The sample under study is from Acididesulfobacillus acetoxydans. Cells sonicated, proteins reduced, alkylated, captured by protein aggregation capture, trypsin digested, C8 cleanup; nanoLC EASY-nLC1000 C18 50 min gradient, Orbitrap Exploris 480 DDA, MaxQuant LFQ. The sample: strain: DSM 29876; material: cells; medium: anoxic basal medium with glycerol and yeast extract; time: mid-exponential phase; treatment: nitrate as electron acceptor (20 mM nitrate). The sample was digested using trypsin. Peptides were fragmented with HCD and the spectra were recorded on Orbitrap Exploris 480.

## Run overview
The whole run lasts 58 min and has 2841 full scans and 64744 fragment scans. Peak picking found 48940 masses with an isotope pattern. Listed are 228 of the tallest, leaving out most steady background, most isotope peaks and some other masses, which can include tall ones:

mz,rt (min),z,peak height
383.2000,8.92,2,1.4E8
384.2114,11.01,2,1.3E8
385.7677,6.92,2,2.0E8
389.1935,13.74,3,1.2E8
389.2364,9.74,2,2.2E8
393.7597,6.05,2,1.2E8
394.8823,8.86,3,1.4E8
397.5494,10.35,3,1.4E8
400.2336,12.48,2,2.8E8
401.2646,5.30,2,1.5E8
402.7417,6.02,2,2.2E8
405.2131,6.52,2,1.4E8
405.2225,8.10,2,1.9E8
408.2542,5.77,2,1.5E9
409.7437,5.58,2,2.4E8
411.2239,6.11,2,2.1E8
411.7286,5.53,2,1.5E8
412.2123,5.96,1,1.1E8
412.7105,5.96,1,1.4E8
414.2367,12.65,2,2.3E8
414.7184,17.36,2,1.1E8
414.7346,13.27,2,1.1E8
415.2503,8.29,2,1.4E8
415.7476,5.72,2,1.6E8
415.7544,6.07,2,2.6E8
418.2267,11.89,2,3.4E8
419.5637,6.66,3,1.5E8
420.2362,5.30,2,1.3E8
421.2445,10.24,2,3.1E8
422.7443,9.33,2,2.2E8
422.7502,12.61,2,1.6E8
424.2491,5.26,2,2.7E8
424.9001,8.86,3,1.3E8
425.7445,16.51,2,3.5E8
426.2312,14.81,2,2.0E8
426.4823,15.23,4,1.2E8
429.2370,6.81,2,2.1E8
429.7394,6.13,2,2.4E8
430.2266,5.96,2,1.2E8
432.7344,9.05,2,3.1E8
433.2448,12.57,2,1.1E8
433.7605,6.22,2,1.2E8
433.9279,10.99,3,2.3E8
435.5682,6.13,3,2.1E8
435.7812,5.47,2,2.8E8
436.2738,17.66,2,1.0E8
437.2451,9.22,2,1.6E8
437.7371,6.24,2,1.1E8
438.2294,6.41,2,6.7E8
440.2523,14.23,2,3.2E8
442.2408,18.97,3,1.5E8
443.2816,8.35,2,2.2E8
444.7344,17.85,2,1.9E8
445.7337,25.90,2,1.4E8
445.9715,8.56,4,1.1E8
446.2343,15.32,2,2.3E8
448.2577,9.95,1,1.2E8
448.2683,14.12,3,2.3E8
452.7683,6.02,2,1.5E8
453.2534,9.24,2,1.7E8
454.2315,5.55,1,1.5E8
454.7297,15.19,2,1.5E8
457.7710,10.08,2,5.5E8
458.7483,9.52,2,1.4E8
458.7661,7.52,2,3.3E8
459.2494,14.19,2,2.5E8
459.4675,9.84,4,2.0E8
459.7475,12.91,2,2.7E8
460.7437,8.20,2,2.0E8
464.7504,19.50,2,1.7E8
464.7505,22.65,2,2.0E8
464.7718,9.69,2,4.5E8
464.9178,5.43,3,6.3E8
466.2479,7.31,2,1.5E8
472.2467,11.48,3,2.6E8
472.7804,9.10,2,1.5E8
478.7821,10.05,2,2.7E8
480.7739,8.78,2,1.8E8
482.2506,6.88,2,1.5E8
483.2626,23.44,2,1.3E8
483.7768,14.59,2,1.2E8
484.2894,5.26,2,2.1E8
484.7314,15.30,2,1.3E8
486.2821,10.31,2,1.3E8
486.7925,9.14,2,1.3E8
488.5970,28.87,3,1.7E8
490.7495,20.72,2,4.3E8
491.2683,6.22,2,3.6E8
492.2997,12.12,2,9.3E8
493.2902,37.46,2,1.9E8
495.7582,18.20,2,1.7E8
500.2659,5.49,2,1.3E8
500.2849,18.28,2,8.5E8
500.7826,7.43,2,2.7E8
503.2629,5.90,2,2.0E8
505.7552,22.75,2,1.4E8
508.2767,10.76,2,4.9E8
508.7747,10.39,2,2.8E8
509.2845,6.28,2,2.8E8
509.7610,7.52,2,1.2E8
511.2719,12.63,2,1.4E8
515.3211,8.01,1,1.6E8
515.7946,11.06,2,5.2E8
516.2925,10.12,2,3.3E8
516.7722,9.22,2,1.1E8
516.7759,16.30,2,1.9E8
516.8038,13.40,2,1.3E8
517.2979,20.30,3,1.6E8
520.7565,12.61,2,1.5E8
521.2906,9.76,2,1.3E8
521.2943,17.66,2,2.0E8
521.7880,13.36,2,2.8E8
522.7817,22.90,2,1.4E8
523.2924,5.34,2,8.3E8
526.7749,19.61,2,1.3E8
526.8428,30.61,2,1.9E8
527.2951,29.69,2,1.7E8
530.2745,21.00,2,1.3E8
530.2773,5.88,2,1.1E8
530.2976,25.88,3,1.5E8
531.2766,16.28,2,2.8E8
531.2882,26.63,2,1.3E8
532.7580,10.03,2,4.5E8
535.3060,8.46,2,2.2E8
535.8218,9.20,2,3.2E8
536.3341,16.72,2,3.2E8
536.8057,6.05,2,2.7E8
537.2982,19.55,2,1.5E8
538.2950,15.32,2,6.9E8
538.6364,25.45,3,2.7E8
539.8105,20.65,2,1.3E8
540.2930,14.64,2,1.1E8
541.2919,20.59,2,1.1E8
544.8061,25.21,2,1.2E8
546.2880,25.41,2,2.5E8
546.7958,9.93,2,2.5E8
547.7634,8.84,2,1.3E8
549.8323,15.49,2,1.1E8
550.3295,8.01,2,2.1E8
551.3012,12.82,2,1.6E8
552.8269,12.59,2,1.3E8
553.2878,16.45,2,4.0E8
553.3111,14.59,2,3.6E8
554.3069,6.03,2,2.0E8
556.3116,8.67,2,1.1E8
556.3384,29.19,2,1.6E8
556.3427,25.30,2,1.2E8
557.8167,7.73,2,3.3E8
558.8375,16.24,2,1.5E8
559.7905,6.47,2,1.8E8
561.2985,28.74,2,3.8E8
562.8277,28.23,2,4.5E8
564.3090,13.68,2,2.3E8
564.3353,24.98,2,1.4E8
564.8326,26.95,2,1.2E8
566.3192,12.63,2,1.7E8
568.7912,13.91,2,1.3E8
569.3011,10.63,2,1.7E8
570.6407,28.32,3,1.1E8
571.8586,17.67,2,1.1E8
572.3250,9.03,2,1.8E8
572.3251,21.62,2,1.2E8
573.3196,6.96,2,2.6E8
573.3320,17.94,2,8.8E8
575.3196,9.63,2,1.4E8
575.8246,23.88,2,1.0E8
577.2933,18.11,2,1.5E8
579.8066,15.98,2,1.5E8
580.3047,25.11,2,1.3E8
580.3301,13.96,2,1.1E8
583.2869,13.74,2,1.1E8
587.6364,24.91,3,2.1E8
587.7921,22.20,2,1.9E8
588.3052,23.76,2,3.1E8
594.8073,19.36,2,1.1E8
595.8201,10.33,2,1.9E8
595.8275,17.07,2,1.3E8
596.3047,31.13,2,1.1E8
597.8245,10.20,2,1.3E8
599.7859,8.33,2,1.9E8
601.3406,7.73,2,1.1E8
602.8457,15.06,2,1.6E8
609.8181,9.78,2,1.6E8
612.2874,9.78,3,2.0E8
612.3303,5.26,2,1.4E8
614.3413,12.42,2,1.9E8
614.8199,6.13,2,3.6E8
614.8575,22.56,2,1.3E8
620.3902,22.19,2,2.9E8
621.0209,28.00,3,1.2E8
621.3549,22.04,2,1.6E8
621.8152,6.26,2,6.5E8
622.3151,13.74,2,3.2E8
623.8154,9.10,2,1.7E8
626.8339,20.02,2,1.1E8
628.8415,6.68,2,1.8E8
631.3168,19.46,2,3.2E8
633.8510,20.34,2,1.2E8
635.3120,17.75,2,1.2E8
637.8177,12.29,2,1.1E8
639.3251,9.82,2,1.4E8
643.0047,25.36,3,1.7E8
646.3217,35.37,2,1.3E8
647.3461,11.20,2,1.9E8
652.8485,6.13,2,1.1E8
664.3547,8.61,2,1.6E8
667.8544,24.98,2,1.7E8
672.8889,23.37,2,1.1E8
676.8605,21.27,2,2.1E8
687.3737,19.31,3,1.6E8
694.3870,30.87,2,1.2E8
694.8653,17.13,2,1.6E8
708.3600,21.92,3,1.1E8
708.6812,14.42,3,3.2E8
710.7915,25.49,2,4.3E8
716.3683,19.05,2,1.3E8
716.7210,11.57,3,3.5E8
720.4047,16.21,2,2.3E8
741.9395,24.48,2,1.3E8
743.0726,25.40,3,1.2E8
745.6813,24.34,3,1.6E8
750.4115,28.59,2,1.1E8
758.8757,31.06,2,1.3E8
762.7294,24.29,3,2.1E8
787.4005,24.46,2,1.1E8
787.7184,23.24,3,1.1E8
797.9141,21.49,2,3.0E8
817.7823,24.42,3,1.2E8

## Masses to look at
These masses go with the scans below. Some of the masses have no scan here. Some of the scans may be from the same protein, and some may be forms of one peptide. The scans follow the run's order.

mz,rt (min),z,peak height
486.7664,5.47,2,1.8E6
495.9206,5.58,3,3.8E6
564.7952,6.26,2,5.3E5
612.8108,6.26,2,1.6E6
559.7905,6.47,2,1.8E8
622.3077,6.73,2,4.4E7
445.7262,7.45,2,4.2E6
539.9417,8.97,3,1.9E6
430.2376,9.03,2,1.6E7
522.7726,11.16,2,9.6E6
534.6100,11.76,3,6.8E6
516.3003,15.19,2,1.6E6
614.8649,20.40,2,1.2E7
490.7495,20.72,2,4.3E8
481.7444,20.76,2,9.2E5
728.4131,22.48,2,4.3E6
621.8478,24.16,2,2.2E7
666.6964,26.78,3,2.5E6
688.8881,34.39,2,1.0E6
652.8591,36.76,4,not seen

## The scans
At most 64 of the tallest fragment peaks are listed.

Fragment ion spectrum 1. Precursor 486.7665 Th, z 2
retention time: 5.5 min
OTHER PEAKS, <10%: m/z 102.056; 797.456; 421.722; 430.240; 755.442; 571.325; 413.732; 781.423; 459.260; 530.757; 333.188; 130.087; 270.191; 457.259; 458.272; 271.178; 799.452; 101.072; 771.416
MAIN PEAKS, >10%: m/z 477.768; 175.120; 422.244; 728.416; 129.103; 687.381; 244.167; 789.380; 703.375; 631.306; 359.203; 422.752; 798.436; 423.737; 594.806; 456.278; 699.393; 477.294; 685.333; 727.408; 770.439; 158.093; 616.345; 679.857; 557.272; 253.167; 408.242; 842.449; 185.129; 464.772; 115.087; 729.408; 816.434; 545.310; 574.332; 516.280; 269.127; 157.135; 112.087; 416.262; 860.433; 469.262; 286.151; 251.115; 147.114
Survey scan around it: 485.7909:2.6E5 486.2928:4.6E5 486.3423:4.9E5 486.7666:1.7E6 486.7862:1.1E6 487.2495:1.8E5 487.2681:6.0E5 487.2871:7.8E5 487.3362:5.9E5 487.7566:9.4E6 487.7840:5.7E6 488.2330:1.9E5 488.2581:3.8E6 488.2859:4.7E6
Best hit: ERAAEQLR (99%)
Protein: ATP-dependent protease ATPase subunit HslU (hslU, A0A8S0XZS8)
Fragment ions: 477.768 -> precursor-H2O++ | 175.120 -> y1 | 422.244 -> y7++ | 687.381 -> y6 | 685.333 -> b6 | 158.093 -> y1-NH3 | 616.345 -> y5 | 557.272 -> b5 | 545.310 -> y4 | 269.127 -> b2-NH3 | 112.087 -> Imm-R-NH3 | 416.262 -> y3 | 286.151 -> b2 | 102.056 -> a1 | 413.732 -> y7-NH3++ | 271.178 -> y2-NH3 | 101.072 -> Imm-Q

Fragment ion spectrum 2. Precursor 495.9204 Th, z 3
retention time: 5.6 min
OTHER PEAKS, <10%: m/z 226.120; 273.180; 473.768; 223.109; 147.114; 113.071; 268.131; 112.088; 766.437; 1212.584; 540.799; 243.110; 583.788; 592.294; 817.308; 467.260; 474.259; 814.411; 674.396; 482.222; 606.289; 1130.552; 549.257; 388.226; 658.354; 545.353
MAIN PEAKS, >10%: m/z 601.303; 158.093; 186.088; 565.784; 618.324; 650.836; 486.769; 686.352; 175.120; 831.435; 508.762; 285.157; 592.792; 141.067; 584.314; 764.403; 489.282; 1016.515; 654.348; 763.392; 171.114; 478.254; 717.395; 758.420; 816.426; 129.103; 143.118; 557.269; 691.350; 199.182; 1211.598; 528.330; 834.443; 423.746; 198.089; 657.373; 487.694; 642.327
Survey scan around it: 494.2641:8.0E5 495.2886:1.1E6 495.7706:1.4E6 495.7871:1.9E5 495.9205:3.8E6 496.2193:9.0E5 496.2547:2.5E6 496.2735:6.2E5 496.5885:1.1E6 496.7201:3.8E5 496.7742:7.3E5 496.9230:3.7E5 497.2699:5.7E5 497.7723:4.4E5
Best hit: NAVANGQNVEARDK (99%)
Protein: 1,3-propanediol dehydrogenase (DEACI_0773, A0A8S0VVU0)
Fragment ions: 601.303 -> y11++ | 158.093 -> a2 | 186.088 -> b2 | 565.784 -> y10++ | 618.324 -> y5 | 650.836 -> y12++ | 686.352 -> y13++ | 831.435 -> y7 | 508.762 -> y9++ | 285.157 -> b3 | 592.792 -> y11-NH3++ | 489.282 -> y4 | 1016.515 -> y9 | 171.114 -> AV internal | 717.395 -> y6 | 129.103 -> y1-H2O | 143.118 -> AV-CO internal | 557.269 -> y10-NH3++ | 642.327 -> y12-NH3++ | 147.114 -> y1 | 268.131 -> b3-NH3 | 112.088 -> Imm-R-NH3 | 243.110 -> QN internal | 592.294 -> y11-H2O++ | 814.411 -> y7-NH3 | 1130.552 -> y10

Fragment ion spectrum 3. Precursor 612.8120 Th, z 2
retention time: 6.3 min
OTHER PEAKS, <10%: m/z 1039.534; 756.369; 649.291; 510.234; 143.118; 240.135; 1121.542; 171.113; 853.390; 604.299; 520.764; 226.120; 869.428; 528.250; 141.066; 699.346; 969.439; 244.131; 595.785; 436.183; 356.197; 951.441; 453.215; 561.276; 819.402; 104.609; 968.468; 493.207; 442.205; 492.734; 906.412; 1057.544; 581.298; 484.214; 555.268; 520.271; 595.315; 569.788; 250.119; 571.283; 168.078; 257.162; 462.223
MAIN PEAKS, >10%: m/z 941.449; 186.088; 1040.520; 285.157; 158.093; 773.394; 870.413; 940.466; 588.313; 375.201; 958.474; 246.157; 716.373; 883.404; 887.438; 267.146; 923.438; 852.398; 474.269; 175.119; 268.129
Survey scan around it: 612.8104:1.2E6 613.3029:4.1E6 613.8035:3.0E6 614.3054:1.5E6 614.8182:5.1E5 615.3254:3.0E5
Best hit: no reliable match

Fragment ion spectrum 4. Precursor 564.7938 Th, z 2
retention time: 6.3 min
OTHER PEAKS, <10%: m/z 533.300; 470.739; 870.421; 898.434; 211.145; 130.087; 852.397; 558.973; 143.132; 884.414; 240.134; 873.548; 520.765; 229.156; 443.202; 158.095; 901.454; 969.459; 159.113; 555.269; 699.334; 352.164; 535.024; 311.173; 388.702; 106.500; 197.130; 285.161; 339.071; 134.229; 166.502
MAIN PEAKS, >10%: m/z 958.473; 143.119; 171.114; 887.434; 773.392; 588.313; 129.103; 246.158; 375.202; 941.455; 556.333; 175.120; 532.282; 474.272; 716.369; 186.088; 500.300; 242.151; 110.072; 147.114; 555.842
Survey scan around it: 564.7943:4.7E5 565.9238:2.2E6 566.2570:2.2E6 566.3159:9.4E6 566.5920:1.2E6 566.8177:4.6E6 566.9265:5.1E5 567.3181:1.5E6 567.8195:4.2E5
Best hit: AVANGQNVEAR (99%)
Protein: 1,3-propanediol dehydrogenase (DEACI_0773, A0A8S0VVU0)
Fragment ions: 958.473 -> y9 | 143.119 -> a2 | 171.114 -> b2 | 887.434 -> y8 | 773.392 -> y7 | 588.313 -> y5 | 246.158 -> y2 | 375.202 -> y3 | 941.455 -> y9-NH3 | 175.120 -> y1 | 474.272 -> y4 | 716.369 -> y6 | 186.088 -> AN internal | 242.151 -> b3 | 470.739 -> y9-H2O++ | 870.421 -> y8-NH3 | 520.765 -> y10-NH3++ | 158.095 -> y1-NH3

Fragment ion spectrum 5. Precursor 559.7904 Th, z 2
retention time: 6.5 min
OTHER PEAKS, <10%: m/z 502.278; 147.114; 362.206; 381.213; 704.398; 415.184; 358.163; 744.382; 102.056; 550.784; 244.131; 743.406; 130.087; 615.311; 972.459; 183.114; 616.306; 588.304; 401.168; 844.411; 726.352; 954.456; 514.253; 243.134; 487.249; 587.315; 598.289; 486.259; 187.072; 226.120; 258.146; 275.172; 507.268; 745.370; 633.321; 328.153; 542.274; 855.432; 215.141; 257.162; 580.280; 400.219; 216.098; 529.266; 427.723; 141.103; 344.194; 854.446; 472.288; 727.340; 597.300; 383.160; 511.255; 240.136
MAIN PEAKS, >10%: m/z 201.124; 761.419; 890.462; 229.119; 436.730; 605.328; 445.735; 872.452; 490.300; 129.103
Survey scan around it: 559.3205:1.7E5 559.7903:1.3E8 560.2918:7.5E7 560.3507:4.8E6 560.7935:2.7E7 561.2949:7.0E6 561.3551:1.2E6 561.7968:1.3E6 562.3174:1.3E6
Best hit: DLEGVDKSQK (99%)
Protein: 1,3-propanediol dehydrogenase (DEACI_0773, A0A8S0VVU0)
Fragment ions: 201.124 -> a2 | 761.419 -> y7 | 890.462 -> y8 | 229.119 -> b2 | 436.730 -> y8-H2O++ | 605.328 -> y5 | 445.735 -> y8++ | 872.452 -> y8-H2O | 490.300 -> y4 | 129.103 -> y1-H2O | 502.278 -> y9++ | 147.114 -> y1 | 362.206 -> y3 | 381.213 -> y7++ | 704.398 -> y6 | 415.184 -> b4 | 358.163 -> b3 | 102.056 -> Imm-E | 550.784 -> precursor-H2O++ | 244.131 -> DK internal | 743.406 -> y7-H2O | 130.087 -> y1-NH3 | 972.459 -> b9 | 588.304 -> y5-NH3 | 401.168 -> EGVD internal | 844.411 -> b8 | 954.456 -> b9-H2O | 514.253 -> b5 | 243.134 -> LE internal | 587.315 -> y5-H2O | 486.259 -> a5 | 187.072 -> EG internal | 258.146 -> y2-NH3 | 275.172 -> y2 | 215.141 -> LE-CO internal | 257.162 -> y2-H2O | 400.219 -> GVDK internal | 216.098 -> SQ internal | 344.194 -> y3-H2O | 472.288 -> y4-H2O

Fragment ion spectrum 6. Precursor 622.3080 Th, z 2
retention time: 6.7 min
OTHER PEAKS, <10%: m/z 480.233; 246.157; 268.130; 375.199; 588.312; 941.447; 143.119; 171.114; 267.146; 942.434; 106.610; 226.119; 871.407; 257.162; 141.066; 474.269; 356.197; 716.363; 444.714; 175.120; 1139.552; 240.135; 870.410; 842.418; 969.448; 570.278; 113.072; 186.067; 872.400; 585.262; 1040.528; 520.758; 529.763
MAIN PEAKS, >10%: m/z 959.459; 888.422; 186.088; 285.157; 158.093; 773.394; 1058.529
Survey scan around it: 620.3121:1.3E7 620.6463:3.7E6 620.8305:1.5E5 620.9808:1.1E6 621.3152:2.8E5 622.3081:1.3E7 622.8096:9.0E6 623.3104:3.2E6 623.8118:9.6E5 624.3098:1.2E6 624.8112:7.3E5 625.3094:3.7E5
Against scan 4, this peptide measures about 115.03 Da heavier. Recurring here: scan 4's y1, y2, y3, y4, y5 and y7.
Best hit: NAVAN(+0.98)GQNVEAR (99%)
Protein: 1,3-propanediol dehydrogenase (DEACI_0773, A0A8S0VVU0)
Fragment ions: 959.459 -> y9 | 888.422 -> y8 | 186.088 -> b2 | 285.157 -> b3 | 158.093 -> a2 | 773.394 -> y7 | 1058.529 -> y10 | 480.233 -> y9++ | 246.157 -> y2 | 268.130 -> b3-NH3 | 375.199 -> y3 | 588.312 -> y5 | 941.447 -> y9-H2O | 143.119 -> AV-CO internal | 171.114 -> AV internal | 267.146 -> b3-H2O | 942.434 -> y9-NH3 | 257.162 -> a3 | 474.269 -> y4 | 356.197 -> b4 | 444.714 -> y8++ | 175.120 -> y1 | 870.410 -> y8-H2O | 520.758 -> y10-H2O++ | 529.763 -> y10++

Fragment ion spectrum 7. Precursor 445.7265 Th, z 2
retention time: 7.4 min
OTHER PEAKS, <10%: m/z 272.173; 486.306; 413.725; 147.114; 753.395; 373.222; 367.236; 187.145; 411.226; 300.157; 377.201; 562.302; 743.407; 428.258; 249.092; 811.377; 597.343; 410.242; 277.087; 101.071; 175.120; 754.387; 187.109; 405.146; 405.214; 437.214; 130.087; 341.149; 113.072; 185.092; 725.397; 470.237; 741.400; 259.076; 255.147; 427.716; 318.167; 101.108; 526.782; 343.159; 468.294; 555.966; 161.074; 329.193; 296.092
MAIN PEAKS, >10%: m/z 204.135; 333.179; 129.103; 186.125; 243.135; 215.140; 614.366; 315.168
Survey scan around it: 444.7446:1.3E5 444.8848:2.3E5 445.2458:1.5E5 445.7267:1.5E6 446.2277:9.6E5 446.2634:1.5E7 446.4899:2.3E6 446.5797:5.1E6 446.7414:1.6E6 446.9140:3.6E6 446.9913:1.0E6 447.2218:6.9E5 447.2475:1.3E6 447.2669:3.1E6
Best hit: M(+15.99)EQLTPR (99%)
Protein: ATP-dependent protease ATPase subunit HslU (hslU, A0A8S0XZS8)
Fragment ions: 614.366 -> y5 | 272.173 -> y2 | 486.306 -> y4 | 413.725 -> precursor-CH4SO++ | 373.222 -> y3 | 743.407 -> y6 | 249.092 -> a2 | 597.343 -> y5-NH3 | 277.087 -> b2 | 101.071 -> Imm-Q | 175.120 -> y1 | 405.146 -> b3 | 437.214 -> precursor-NH3++ | 341.149 -> b3-CH4SO | 725.397 -> y6-H2O | 259.076 -> b2-H2O | 255.147 -> y2-NH3 | 468.294 -> y4-H2O

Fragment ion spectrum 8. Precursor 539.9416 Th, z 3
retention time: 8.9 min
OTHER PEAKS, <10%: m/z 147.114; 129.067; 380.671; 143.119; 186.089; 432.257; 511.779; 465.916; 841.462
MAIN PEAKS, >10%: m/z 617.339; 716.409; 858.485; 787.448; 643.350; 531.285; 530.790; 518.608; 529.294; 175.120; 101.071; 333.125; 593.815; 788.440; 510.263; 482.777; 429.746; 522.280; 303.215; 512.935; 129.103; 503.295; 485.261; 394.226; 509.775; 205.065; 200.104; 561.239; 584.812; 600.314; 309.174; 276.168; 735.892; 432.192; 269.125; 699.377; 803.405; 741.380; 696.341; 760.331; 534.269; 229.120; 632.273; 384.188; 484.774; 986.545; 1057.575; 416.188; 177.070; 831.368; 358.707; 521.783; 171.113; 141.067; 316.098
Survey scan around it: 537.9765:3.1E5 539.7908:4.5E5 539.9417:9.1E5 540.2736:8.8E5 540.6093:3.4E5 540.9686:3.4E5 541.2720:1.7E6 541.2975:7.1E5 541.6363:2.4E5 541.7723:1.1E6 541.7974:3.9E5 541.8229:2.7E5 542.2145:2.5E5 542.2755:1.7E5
Best hit: M(+15.99)GQVEAQAAVNAEKR (99%)
Protein: ATP-dependent protease ATPase subunit HslU (hslU, A0A8S0XZS8)
Fragment ions: 617.339 -> y5 | 716.409 -> y6 | 858.485 -> y8 | 787.448 -> y7 | 643.350 -> y12++ | 518.608 -> precursor-CH4SO+++ | 529.294 -> y10++ | 175.120 -> y1 | 101.071 -> Imm-Q | 333.125 -> b3 | 593.815 -> y11++ | 429.746 -> y8++ | 303.215 -> y2 | 503.295 -> y4 | 485.261 -> y9-NH3++ | 394.226 -> y7++ | 205.065 -> b2 | 200.104 -> AQ internal | 561.239 -> b5 | 584.812 -> y11-H2O++ | 600.314 -> y5-NH3 | 309.174 -> y5++ | 735.892 -> y14++ | 432.192 -> b4 | 269.125 -> b3-CH4SO | 699.377 -> y6-NH3 | 760.331 -> b7 | 534.269 -> precursor-NH3+++ | 229.120 -> VE internal | 632.273 -> b6 | 484.774 -> y9-H2O++ | 986.545 -> y9 | 1057.575 -> y10 | 177.070 -> a2 | 831.368 -> b8 | 358.707 -> y6++ | 171.113 -> AV internal | 141.067 -> b2-CH4SO | 316.098 -> b3-NH3 | 143.119 -> AV-CO internal | 186.089 -> GQ internal | 432.257 -> y3 | 841.462 -> y8-NH3

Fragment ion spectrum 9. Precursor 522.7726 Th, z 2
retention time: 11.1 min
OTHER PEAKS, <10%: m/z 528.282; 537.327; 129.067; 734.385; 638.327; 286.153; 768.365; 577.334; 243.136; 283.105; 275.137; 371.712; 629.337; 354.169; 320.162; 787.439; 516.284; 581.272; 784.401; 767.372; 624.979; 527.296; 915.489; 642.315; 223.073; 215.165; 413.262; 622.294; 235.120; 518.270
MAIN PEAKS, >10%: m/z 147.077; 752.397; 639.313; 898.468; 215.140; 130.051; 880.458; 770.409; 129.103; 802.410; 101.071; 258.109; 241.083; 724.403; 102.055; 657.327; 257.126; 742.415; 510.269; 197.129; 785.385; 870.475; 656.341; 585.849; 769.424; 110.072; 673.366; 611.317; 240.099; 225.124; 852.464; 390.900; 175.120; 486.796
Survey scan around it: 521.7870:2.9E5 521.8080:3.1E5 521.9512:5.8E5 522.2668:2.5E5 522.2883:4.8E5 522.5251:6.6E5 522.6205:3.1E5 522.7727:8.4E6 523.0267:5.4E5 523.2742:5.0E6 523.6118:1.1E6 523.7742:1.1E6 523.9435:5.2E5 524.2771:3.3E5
Best hit: ELERELQQ (99%)
Protein: Isocitrate dehydrogenase [NADP] (DEACI_0879, A0A8S0XVD0)
Fragment ions: 147.077 -> y1 | 752.397 -> b6-H2O | 639.313 -> b5-H2O | 898.468 -> b7 | 215.140 -> a2 | 130.051 -> y1-NH3 | 880.458 -> b7-H2O | 770.409 -> b6 | 802.410 -> y6 | 101.071 -> Imm-Q | 258.109 -> y2-NH3 | 102.055 -> a1 | 657.327 -> b5 | 257.126 -> y2-H2O | 742.415 -> a6 | 510.269 -> b4-H2O | 785.385 -> y6-NH3 | 870.475 -> a7 | 656.341 -> y5-NH3 | 673.366 -> y5 | 225.124 -> b2-H2O | 528.282 -> b4 | 129.067 -> y1-H2O | 286.153 -> ER internal | 243.136 -> b2 | 275.137 -> y2 | 354.169 -> b3-H2O | 320.162 -> b5-H2O++ | 784.401 -> y6-H2O | 527.296 -> RELQ internal | 915.489 -> y7

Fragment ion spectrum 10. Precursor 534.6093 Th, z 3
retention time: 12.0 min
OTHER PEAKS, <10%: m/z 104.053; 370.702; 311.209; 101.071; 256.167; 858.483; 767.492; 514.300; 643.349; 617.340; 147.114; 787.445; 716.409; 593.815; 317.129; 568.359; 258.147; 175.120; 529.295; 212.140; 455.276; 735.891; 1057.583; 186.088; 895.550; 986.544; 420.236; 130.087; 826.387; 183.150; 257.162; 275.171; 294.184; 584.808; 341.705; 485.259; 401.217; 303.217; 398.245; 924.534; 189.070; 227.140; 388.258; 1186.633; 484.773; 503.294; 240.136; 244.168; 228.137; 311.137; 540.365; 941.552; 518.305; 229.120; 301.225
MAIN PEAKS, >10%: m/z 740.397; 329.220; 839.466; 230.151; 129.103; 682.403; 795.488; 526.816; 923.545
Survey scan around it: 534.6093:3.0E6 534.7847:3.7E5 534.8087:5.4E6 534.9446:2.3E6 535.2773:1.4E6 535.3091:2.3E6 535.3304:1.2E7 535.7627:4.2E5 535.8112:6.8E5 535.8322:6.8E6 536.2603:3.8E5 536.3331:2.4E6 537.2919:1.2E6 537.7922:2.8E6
Compared with scan 8, this peptide measures about 16.00 Da lighter. The peaks in common include scan 8's y7, y8, y9, y10, y10++, y11++, y12++ and y14++. Moved by the same mass: scan 8's b2 to 189.070, b3 to 317.129.
Best hit: MGQVEAQAAVNAEKR (99%)
Protein: ATP-dependent protease ATPase subunit HslU (hslU, A0A8S0XZS8)
Fragment ions: 104.053 -> Imm-M | 101.071 -> Imm-Q | 858.483 -> y8 | 643.349 -> y12++ | 617.340 -> y5 | 787.445 -> y7 | 716.409 -> y6 | 593.815 -> y11++ | 317.129 -> b3 | 175.120 -> y1 | 529.295 -> y10++ | 735.891 -> y14++ | 1057.583 -> y10 | 986.544 -> y9 | 584.808 -> y11-H2O++ | 485.259 -> y9-NH3++ | 303.217 -> y2 | 189.070 -> b2 | 1186.633 -> y11 | 484.773 -> y9-H2O++ | 503.294 -> y4
Probably mixed in: RLANLNLQK, 2+, precursor 535.33. Ions: 147.114 -> y1 | 275.171 -> y2 | 388.258 -> y3 | 455.276 -> b4 | 568.359 -> b5 | 682.403 -> b6 | 795.488 -> b7 | 923.545 -> b8

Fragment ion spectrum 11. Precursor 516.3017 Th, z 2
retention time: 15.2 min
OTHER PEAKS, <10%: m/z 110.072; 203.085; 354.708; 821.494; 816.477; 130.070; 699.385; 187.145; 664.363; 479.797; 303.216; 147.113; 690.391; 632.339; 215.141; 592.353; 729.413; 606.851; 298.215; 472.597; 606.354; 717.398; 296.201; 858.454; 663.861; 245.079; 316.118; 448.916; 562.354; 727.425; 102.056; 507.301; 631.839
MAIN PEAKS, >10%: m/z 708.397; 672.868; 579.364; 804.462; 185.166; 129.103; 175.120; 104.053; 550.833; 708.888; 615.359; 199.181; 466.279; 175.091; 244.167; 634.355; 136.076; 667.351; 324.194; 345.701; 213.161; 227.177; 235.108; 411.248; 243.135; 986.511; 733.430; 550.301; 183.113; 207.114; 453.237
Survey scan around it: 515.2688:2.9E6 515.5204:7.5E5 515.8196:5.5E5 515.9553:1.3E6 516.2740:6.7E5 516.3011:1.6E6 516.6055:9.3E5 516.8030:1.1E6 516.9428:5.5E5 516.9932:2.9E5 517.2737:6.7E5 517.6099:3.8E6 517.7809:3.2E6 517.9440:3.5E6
Best hit: (-18.01)-EVIELYKR (75%); or anything else (25%)
Protein: 1,3-propanediol dehydrogenase (DEACI_0773, A0A8S0VVU0), if the peptide is right
Fragment ions: 579.364 -> y4 | 804.462 -> y6-NH3 | 175.120 -> y1 | 466.279 -> y3 | 136.076 -> Imm-Y | 324.194 -> b3 | 345.701 -> y5-H2O++ | 411.248 -> y6++ | 183.113 -> a2 | 453.237 -> b4 | 354.708 -> y5++ | 821.494 -> y6 | 303.216 -> y2 | 690.391 -> y5-H2O | 296.201 -> a3 | 102.056 -> Imm-E | 507.301 -> precursor-H2O++

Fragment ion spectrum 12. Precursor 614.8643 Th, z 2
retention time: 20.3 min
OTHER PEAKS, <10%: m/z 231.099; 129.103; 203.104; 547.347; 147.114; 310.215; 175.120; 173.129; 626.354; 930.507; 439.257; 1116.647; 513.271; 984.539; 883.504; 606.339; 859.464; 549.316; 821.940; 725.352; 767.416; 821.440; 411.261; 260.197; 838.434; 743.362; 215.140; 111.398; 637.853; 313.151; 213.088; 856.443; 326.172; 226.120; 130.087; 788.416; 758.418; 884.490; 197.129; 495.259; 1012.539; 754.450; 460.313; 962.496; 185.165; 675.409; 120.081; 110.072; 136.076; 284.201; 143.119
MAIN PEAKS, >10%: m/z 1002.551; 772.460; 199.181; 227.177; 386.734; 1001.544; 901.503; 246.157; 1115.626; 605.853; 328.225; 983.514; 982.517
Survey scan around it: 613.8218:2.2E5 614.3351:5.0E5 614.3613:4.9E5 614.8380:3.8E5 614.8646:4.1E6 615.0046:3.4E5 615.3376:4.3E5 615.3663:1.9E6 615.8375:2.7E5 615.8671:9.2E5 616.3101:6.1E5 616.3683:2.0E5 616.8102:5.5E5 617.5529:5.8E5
Best hit: ILTEPQSSLIK (99%)
Protein: ATP-dependent protease ATPase subunit HslU (hslU, A0A8S0XZS8)
Fragment ions: 1002.551 -> y9 | 772.460 -> y7 | 199.181 -> a2 | 227.177 -> b2 | 386.734 -> y7++ | 901.503 -> y8 | 1115.626 -> y10 | 605.853 -> precursor-H2O++ | 328.225 -> b3 | 231.099 -> TE internal | 129.103 -> y1-H2O | 203.104 -> TE-CO internal | 547.347 -> y5 | 147.114 -> y1 | 310.215 -> b3-H2O | 626.354 -> PQSSLI internal | 439.257 -> b4-H2O | 513.271 -> PQSSL internal | 984.539 -> y9-H2O | 549.316 -> y10-H2O++ | 260.197 -> y2 | 838.434 -> b8-H2O | 215.140 -> LT internal | 313.151 -> PQS internal | 213.088 -> TE-H2O internal | 856.443 -> b8 | 226.120 -> PQ internal | 130.087 -> y1-NH3 | 197.129 -> LT-H2O internal | 754.450 -> y7-H2O | 460.313 -> y4 | 675.409 -> y6

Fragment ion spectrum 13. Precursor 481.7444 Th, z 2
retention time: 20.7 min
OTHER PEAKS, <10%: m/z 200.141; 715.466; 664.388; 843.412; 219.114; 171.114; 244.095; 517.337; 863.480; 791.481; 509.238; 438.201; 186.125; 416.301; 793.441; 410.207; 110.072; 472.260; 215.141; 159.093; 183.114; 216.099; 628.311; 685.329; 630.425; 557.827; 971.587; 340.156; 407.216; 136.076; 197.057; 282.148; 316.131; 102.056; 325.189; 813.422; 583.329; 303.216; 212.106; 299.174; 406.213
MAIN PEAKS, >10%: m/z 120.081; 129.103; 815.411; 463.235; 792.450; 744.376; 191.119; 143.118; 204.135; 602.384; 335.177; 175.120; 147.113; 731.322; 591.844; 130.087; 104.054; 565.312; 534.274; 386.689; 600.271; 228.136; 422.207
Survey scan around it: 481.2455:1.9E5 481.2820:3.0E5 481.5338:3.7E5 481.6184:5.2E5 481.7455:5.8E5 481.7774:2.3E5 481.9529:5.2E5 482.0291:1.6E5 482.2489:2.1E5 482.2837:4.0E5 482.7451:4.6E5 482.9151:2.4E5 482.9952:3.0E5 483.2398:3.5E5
Best hit: FAD(-18.01)IAGAMGK (90%)
Protein: 1,3-propanediol dehydrogenase (DEACI_0773, A0A8S0VVU0)
Fragment ions: 120.081 -> Imm-F | 129.103 -> y1-H2O | 815.411 -> y9 | 463.235 -> y5 | 744.376 -> y8 | 191.119 -> a2 | 204.135 -> y2 | 335.177 -> y3 | 147.113 -> y1 | 130.087 -> y1-NH3 | 104.054 -> Imm-M | 534.274 -> y6 | 219.114 -> b2 | 186.125 -> y2-H2O | 628.311 -> b7 | 282.148 -> AD(-18.01)I internal | 316.131 -> b3 | 406.213 -> y4

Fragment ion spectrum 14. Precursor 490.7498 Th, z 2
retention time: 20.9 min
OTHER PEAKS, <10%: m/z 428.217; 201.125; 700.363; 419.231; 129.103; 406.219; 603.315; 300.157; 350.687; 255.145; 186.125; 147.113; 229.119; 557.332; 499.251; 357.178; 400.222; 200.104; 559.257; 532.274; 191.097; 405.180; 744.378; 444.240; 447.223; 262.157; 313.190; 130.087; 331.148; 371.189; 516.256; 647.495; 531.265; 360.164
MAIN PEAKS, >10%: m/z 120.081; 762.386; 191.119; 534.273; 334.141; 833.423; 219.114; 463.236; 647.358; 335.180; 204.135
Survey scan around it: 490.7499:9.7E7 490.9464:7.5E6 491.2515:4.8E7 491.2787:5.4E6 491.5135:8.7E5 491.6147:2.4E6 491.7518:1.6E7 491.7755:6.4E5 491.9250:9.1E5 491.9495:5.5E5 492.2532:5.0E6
Relative to scan 13, the neutral mass is about 18.01 Da heavier. Shared peaks include that scan's b2, y1, y2, y3, y5 and y6. Moved by the same mass: that scan's b3 to 334.141, y8 to 762.386, y9 to 833.423.
Best hit: FADIAGAMGK (99%)
Protein: 1,3-propanediol dehydrogenase (DEACI_0773, A0A8S0VVU0)
Fragment ions: 120.081 -> Imm-F | 762.386 -> y8 | 191.119 -> a2 | 534.273 -> y6 | 334.141 -> b3 | 833.423 -> y9 | 219.114 -> b2 | 463.236 -> y5 | 647.358 -> y7 | 335.180 -> y3 | 204.135 -> y2 | 201.125 -> DI-CO internal | 419.231 -> a4 | 129.103 -> y1-H2O | 300.157 -> ADI internal | 186.125 -> y2-H2O | 147.113 -> y1 | 229.119 -> DI internal | 357.178 -> DIAG internal | 200.104 -> AGA internal | 744.378 -> y8-H2O | 447.223 -> b4 | 313.190 -> IAGA internal | 130.087 -> y1-NH3
Probably mixed in: KSDLILTPAEVER, 3+, precursor 490.95. Ions: 532.274 -> y4 | 557.332 -> b5 | 603.315 -> y5 | 700.363 -> y6

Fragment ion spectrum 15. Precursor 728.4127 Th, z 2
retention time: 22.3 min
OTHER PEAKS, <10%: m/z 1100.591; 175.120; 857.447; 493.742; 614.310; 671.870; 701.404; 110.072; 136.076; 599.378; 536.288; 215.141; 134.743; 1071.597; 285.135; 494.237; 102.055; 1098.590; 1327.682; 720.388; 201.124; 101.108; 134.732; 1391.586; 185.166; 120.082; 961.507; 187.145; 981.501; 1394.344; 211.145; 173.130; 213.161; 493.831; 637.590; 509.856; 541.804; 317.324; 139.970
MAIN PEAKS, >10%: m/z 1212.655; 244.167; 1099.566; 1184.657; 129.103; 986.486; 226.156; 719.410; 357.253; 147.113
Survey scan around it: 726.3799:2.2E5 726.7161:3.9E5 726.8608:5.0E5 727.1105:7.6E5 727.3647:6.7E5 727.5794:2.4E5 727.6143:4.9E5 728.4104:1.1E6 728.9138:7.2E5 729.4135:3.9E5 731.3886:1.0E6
Best hit: LTEELRDEILPK (98%)
Protein: ATP-dependent protease ATPase subunit HslU (hslU, A0A8S0XZS8)
Fragment ions: 1212.655 -> b10 | 244.167 -> y2 | 1099.566 -> b9 | 1184.657 -> a10 | 129.103 -> y1-H2O | 986.486 -> b8 | 226.156 -> y2-H2O | 719.410 -> precursor-H2O++ | 357.253 -> y3 | 147.113 -> y1 | 857.447 -> b7 | 493.742 -> b8++ | 671.870 -> y11++ | 599.378 -> y5 | 215.141 -> b2 | 102.055 -> Imm-E | 101.108 -> Imm-K | 187.145 -> a2 | 211.145 -> LP internal

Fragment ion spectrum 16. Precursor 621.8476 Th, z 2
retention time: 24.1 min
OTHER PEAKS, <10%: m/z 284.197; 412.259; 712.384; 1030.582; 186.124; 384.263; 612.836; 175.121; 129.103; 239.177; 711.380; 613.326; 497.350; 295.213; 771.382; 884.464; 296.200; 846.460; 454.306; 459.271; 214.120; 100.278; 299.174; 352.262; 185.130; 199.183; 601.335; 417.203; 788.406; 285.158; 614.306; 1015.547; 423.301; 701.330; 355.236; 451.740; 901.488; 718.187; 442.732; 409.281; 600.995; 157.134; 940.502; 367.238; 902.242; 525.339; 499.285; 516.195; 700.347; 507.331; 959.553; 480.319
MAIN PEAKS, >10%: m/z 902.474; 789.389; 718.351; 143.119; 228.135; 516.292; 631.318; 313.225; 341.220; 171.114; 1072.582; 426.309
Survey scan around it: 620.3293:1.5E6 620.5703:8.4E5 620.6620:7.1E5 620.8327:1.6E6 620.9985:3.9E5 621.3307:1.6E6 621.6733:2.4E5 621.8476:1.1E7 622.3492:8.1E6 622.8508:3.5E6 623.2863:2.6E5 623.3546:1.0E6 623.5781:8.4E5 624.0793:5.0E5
Best hit: GIGILASN(+0.98)GGNIR (99%)
Protein: 1,3-propanediol dehydrogenase (DEACI_0773, A0A8S0VVU0)
Fragment ions: 902.474 -> y9 | 789.389 -> y8 | 718.351 -> y7 | 143.119 -> a2 | 228.135 -> b3 | 516.292 -> y5 | 631.318 -> y6 | 313.225 -> a4 | 341.220 -> b4 | 171.114 -> b2 | 1072.582 -> y11 | 426.309 -> a5 | 284.197 -> IGI internal | 612.836 -> precursor-H2O++ | 175.121 -> y1 | 497.350 -> a6 | 771.382 -> y8-H2O | 884.464 -> y9-H2O | 454.306 -> b5 | 459.271 -> y4 | 185.130 -> LA internal | 285.158 -> GNI internal | 701.330 -> y7-NH3 | 355.236 -> GILA internal | 451.740 -> y9++ | 442.732 -> y9-H2O++ | 157.134 -> LA-CO internal | 525.339 -> b6 | 700.347 -> y7-H2O | 507.331 -> b6-H2O

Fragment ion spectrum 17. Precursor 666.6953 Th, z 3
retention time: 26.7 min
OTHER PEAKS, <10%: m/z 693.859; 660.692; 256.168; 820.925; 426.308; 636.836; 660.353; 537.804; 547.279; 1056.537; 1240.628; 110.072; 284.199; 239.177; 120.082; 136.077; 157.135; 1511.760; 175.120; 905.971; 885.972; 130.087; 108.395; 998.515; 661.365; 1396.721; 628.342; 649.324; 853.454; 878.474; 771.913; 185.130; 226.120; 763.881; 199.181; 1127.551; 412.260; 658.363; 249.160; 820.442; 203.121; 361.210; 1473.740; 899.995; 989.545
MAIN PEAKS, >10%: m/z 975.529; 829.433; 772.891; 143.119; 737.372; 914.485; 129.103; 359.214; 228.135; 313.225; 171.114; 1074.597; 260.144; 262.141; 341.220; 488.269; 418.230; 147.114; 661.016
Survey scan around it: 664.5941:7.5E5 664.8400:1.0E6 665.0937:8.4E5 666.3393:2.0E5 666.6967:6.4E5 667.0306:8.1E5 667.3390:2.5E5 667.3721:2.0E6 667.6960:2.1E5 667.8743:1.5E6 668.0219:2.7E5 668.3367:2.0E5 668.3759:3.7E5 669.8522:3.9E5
Relative to scan 16, this peptide measures about 755.38 Da heavier. Shared peaks include scan 16's b2, b3 and b4. Moved by the same mass, divided by the ion's charge: scan 16's y7 to 1473.740 (y14 here), y9++ to 829.433 (y16++ here).
Best hit: GIGILASNGGNIRDLEGVDK (99%)
Protein: 1,3-propanediol dehydrogenase (DEACI_0773, A0A8S0VVU0)
Fragment ions: 829.433 -> y16++ | 772.891 -> y15++ | 143.119 -> a2 | 737.372 -> y14++ | 914.485 -> y18++ | 129.103 -> y1-H2O | 228.135 -> b3 | 313.225 -> a4 | 171.114 -> b2 | 262.141 -> y2 | 341.220 -> b4 | 418.230 -> y4 | 147.114 -> y1 | 661.016 -> precursor-NH3+++ | 693.859 -> y13++ | 660.692 -> precursor-H2O+++ | 820.925 -> y16-NH3++ | 636.836 -> y12++ | 660.353 -> y6 | 547.279 -> y5 | 284.199 -> IGI internal | 157.135 -> LA-CO internal | 905.971 -> y18-NH3++ | 885.972 -> y17++ | 130.087 -> y1-NH3 | 185.130 -> LA internal | 763.881 -> y15-H2O++ | 361.210 -> y3 | 1473.740 -> y14
Probably mixed in: MKVPSFELQVR, 2+, precursor 667.37. Ions: 175.120 -> y1 | 260.144 -> b2 | 359.214 -> b3 | 878.474 -> y7 | 975.529 -> y8 | 1074.597 -> y9

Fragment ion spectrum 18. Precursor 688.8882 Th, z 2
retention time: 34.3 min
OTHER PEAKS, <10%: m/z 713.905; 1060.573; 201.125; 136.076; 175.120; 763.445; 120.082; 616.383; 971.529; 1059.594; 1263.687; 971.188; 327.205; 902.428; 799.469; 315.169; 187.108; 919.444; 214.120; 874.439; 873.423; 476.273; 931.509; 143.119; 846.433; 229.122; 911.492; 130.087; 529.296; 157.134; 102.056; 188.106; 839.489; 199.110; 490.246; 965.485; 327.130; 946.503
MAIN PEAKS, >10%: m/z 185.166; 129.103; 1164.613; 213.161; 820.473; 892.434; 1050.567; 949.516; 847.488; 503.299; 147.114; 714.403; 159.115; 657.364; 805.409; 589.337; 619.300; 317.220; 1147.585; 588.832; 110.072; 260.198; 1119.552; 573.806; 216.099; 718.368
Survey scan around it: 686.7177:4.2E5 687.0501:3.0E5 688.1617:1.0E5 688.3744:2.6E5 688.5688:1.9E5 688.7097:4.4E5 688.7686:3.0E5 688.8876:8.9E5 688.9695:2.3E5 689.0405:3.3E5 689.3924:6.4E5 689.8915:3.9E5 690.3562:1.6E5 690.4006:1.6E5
Best hit: IVNTEGFLWAVK (99%)
Protein: Isocitrate dehydrogenase [NADP] (DEACI_0879, A0A8S0XVD0)
Fragment ions: 185.166 -> a2 | 129.103 -> y1-H2O | 1164.613 -> y10 | 213.161 -> b2 | 820.473 -> y7 | 1050.567 -> y9 | 949.516 -> y8 | 503.299 -> y4 | 147.114 -> y1 | 317.220 -> y3 | 1147.585 -> y10-NH3 | 573.806 -> y10-H2O++ | 216.099 -> NT internal | 763.445 -> y6 | 120.082 -> Imm-F | 616.383 -> y5 | 1263.687 -> y11 | 327.205 -> b3 | 315.169 -> VNT internal | 214.120 -> VN internal | 931.509 -> y8-H2O | 130.087 -> y1-NH3 | 102.056 -> Imm-E | 188.106 -> NT-CO internal
Probably mixed in: VLVEKFDIGGISSVEDDLK, 3+, precursor 688.37. Ions: 260.198 -> y2 | 619.300 -> y5 | 718.368 -> y6 | 892.434 -> y8 | 1119.552 -> y11

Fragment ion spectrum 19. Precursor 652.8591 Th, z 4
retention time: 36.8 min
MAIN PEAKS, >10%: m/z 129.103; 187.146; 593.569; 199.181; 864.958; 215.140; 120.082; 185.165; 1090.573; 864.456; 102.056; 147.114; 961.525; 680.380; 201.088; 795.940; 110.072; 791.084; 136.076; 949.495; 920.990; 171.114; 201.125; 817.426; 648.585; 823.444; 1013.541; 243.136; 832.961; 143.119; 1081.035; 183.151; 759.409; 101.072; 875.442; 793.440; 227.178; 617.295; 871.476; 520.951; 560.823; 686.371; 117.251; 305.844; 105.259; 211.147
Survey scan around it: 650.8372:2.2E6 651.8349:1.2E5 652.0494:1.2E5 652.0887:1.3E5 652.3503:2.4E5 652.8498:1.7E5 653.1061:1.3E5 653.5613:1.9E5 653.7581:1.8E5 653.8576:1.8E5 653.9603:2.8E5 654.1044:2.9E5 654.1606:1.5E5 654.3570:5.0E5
Best hit: not identified

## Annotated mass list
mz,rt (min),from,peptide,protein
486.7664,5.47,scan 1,ERAAEQLR,hslU
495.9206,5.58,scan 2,NAVANGQNVEARDK,"1,3-propanediol dehydrogenase (A0A8S0VVU0)"
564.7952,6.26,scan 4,AVANGQNVEAR,"1,3-propanediol dehydrogenase (A0A8S0VVU0)"
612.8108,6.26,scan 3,not assigned,-
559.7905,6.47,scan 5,DLEGVDKSQK,"1,3-propanediol dehydrogenase (A0A8S0VVU0)"
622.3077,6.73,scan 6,NAVAN(+0.98)GQNVEAR,"1,3-propanediol dehydrogenase (A0A8S0VVU0)"
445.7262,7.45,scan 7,M(+15.99)EQLTPR,hslU
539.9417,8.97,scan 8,M(+15.99)GQVEAQAAVNAEKR,hslU
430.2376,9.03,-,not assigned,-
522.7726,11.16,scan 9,ELERELQQ,Isocitrate dehydrogenase [NADP] (A0A8S0XVD0)
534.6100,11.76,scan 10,MGQVEAQAAVNAEKR,hslU
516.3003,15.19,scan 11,(-18.01)-EVIELYKR (uncertain),"1,3-propanediol dehydrogenase (A0A8S0VVU0), if the peptide is right"
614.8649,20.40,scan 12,ILTEPQSSLIK,hslU
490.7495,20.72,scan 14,FADIAGAMGK,"1,3-propanediol dehydrogenase (A0A8S0VVU0)"
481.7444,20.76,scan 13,FAD(-18.01)IAGAMGK,"1,3-propanediol dehydrogenase (A0A8S0VVU0)"
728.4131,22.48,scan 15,LTEELRDEILPK,hslU
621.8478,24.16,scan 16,GIGILASN(+0.98)GGNIR,"1,3-propanediol dehydrogenase (A0A8S0VVU0)"
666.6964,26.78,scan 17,GIGILASNGGNIRDLEGVDK,"1,3-propanediol dehydrogenase (A0A8S0VVU0)"
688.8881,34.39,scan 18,IVNTEGFLWAVK,Isocitrate dehydrogenase [NADP] (A0A8S0XVD0)
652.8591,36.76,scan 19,not assigned,-

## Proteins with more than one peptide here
- Scans 1, 7, 8, 10, 12 and 15: 5 peptides of ATP-dependent protease ATPase subunit HslU (hslU, A0A8S0XZS8). These scans cover residues 1-7, 40-51, 116-130, 174-181 and 358-368 of its 459 residues.
- Scans 2, 4, 5, 6, 13, 14, 16 and 17: 7 peptides of 1,3-propanediol dehydrogenase (DEACI_0773, A0A8S0VVU0). These scans cover residues 110-132, 233-246 and 304-313 of its 387 residues. Scan 11 may belong here too.
- Scans 9 and 18: 2 peptides of Isocitrate dehydrogenase [NADP] (DEACI_0879, A0A8S0XVD0). These scans cover residues 384-395 and 397-404 of its 404 residues.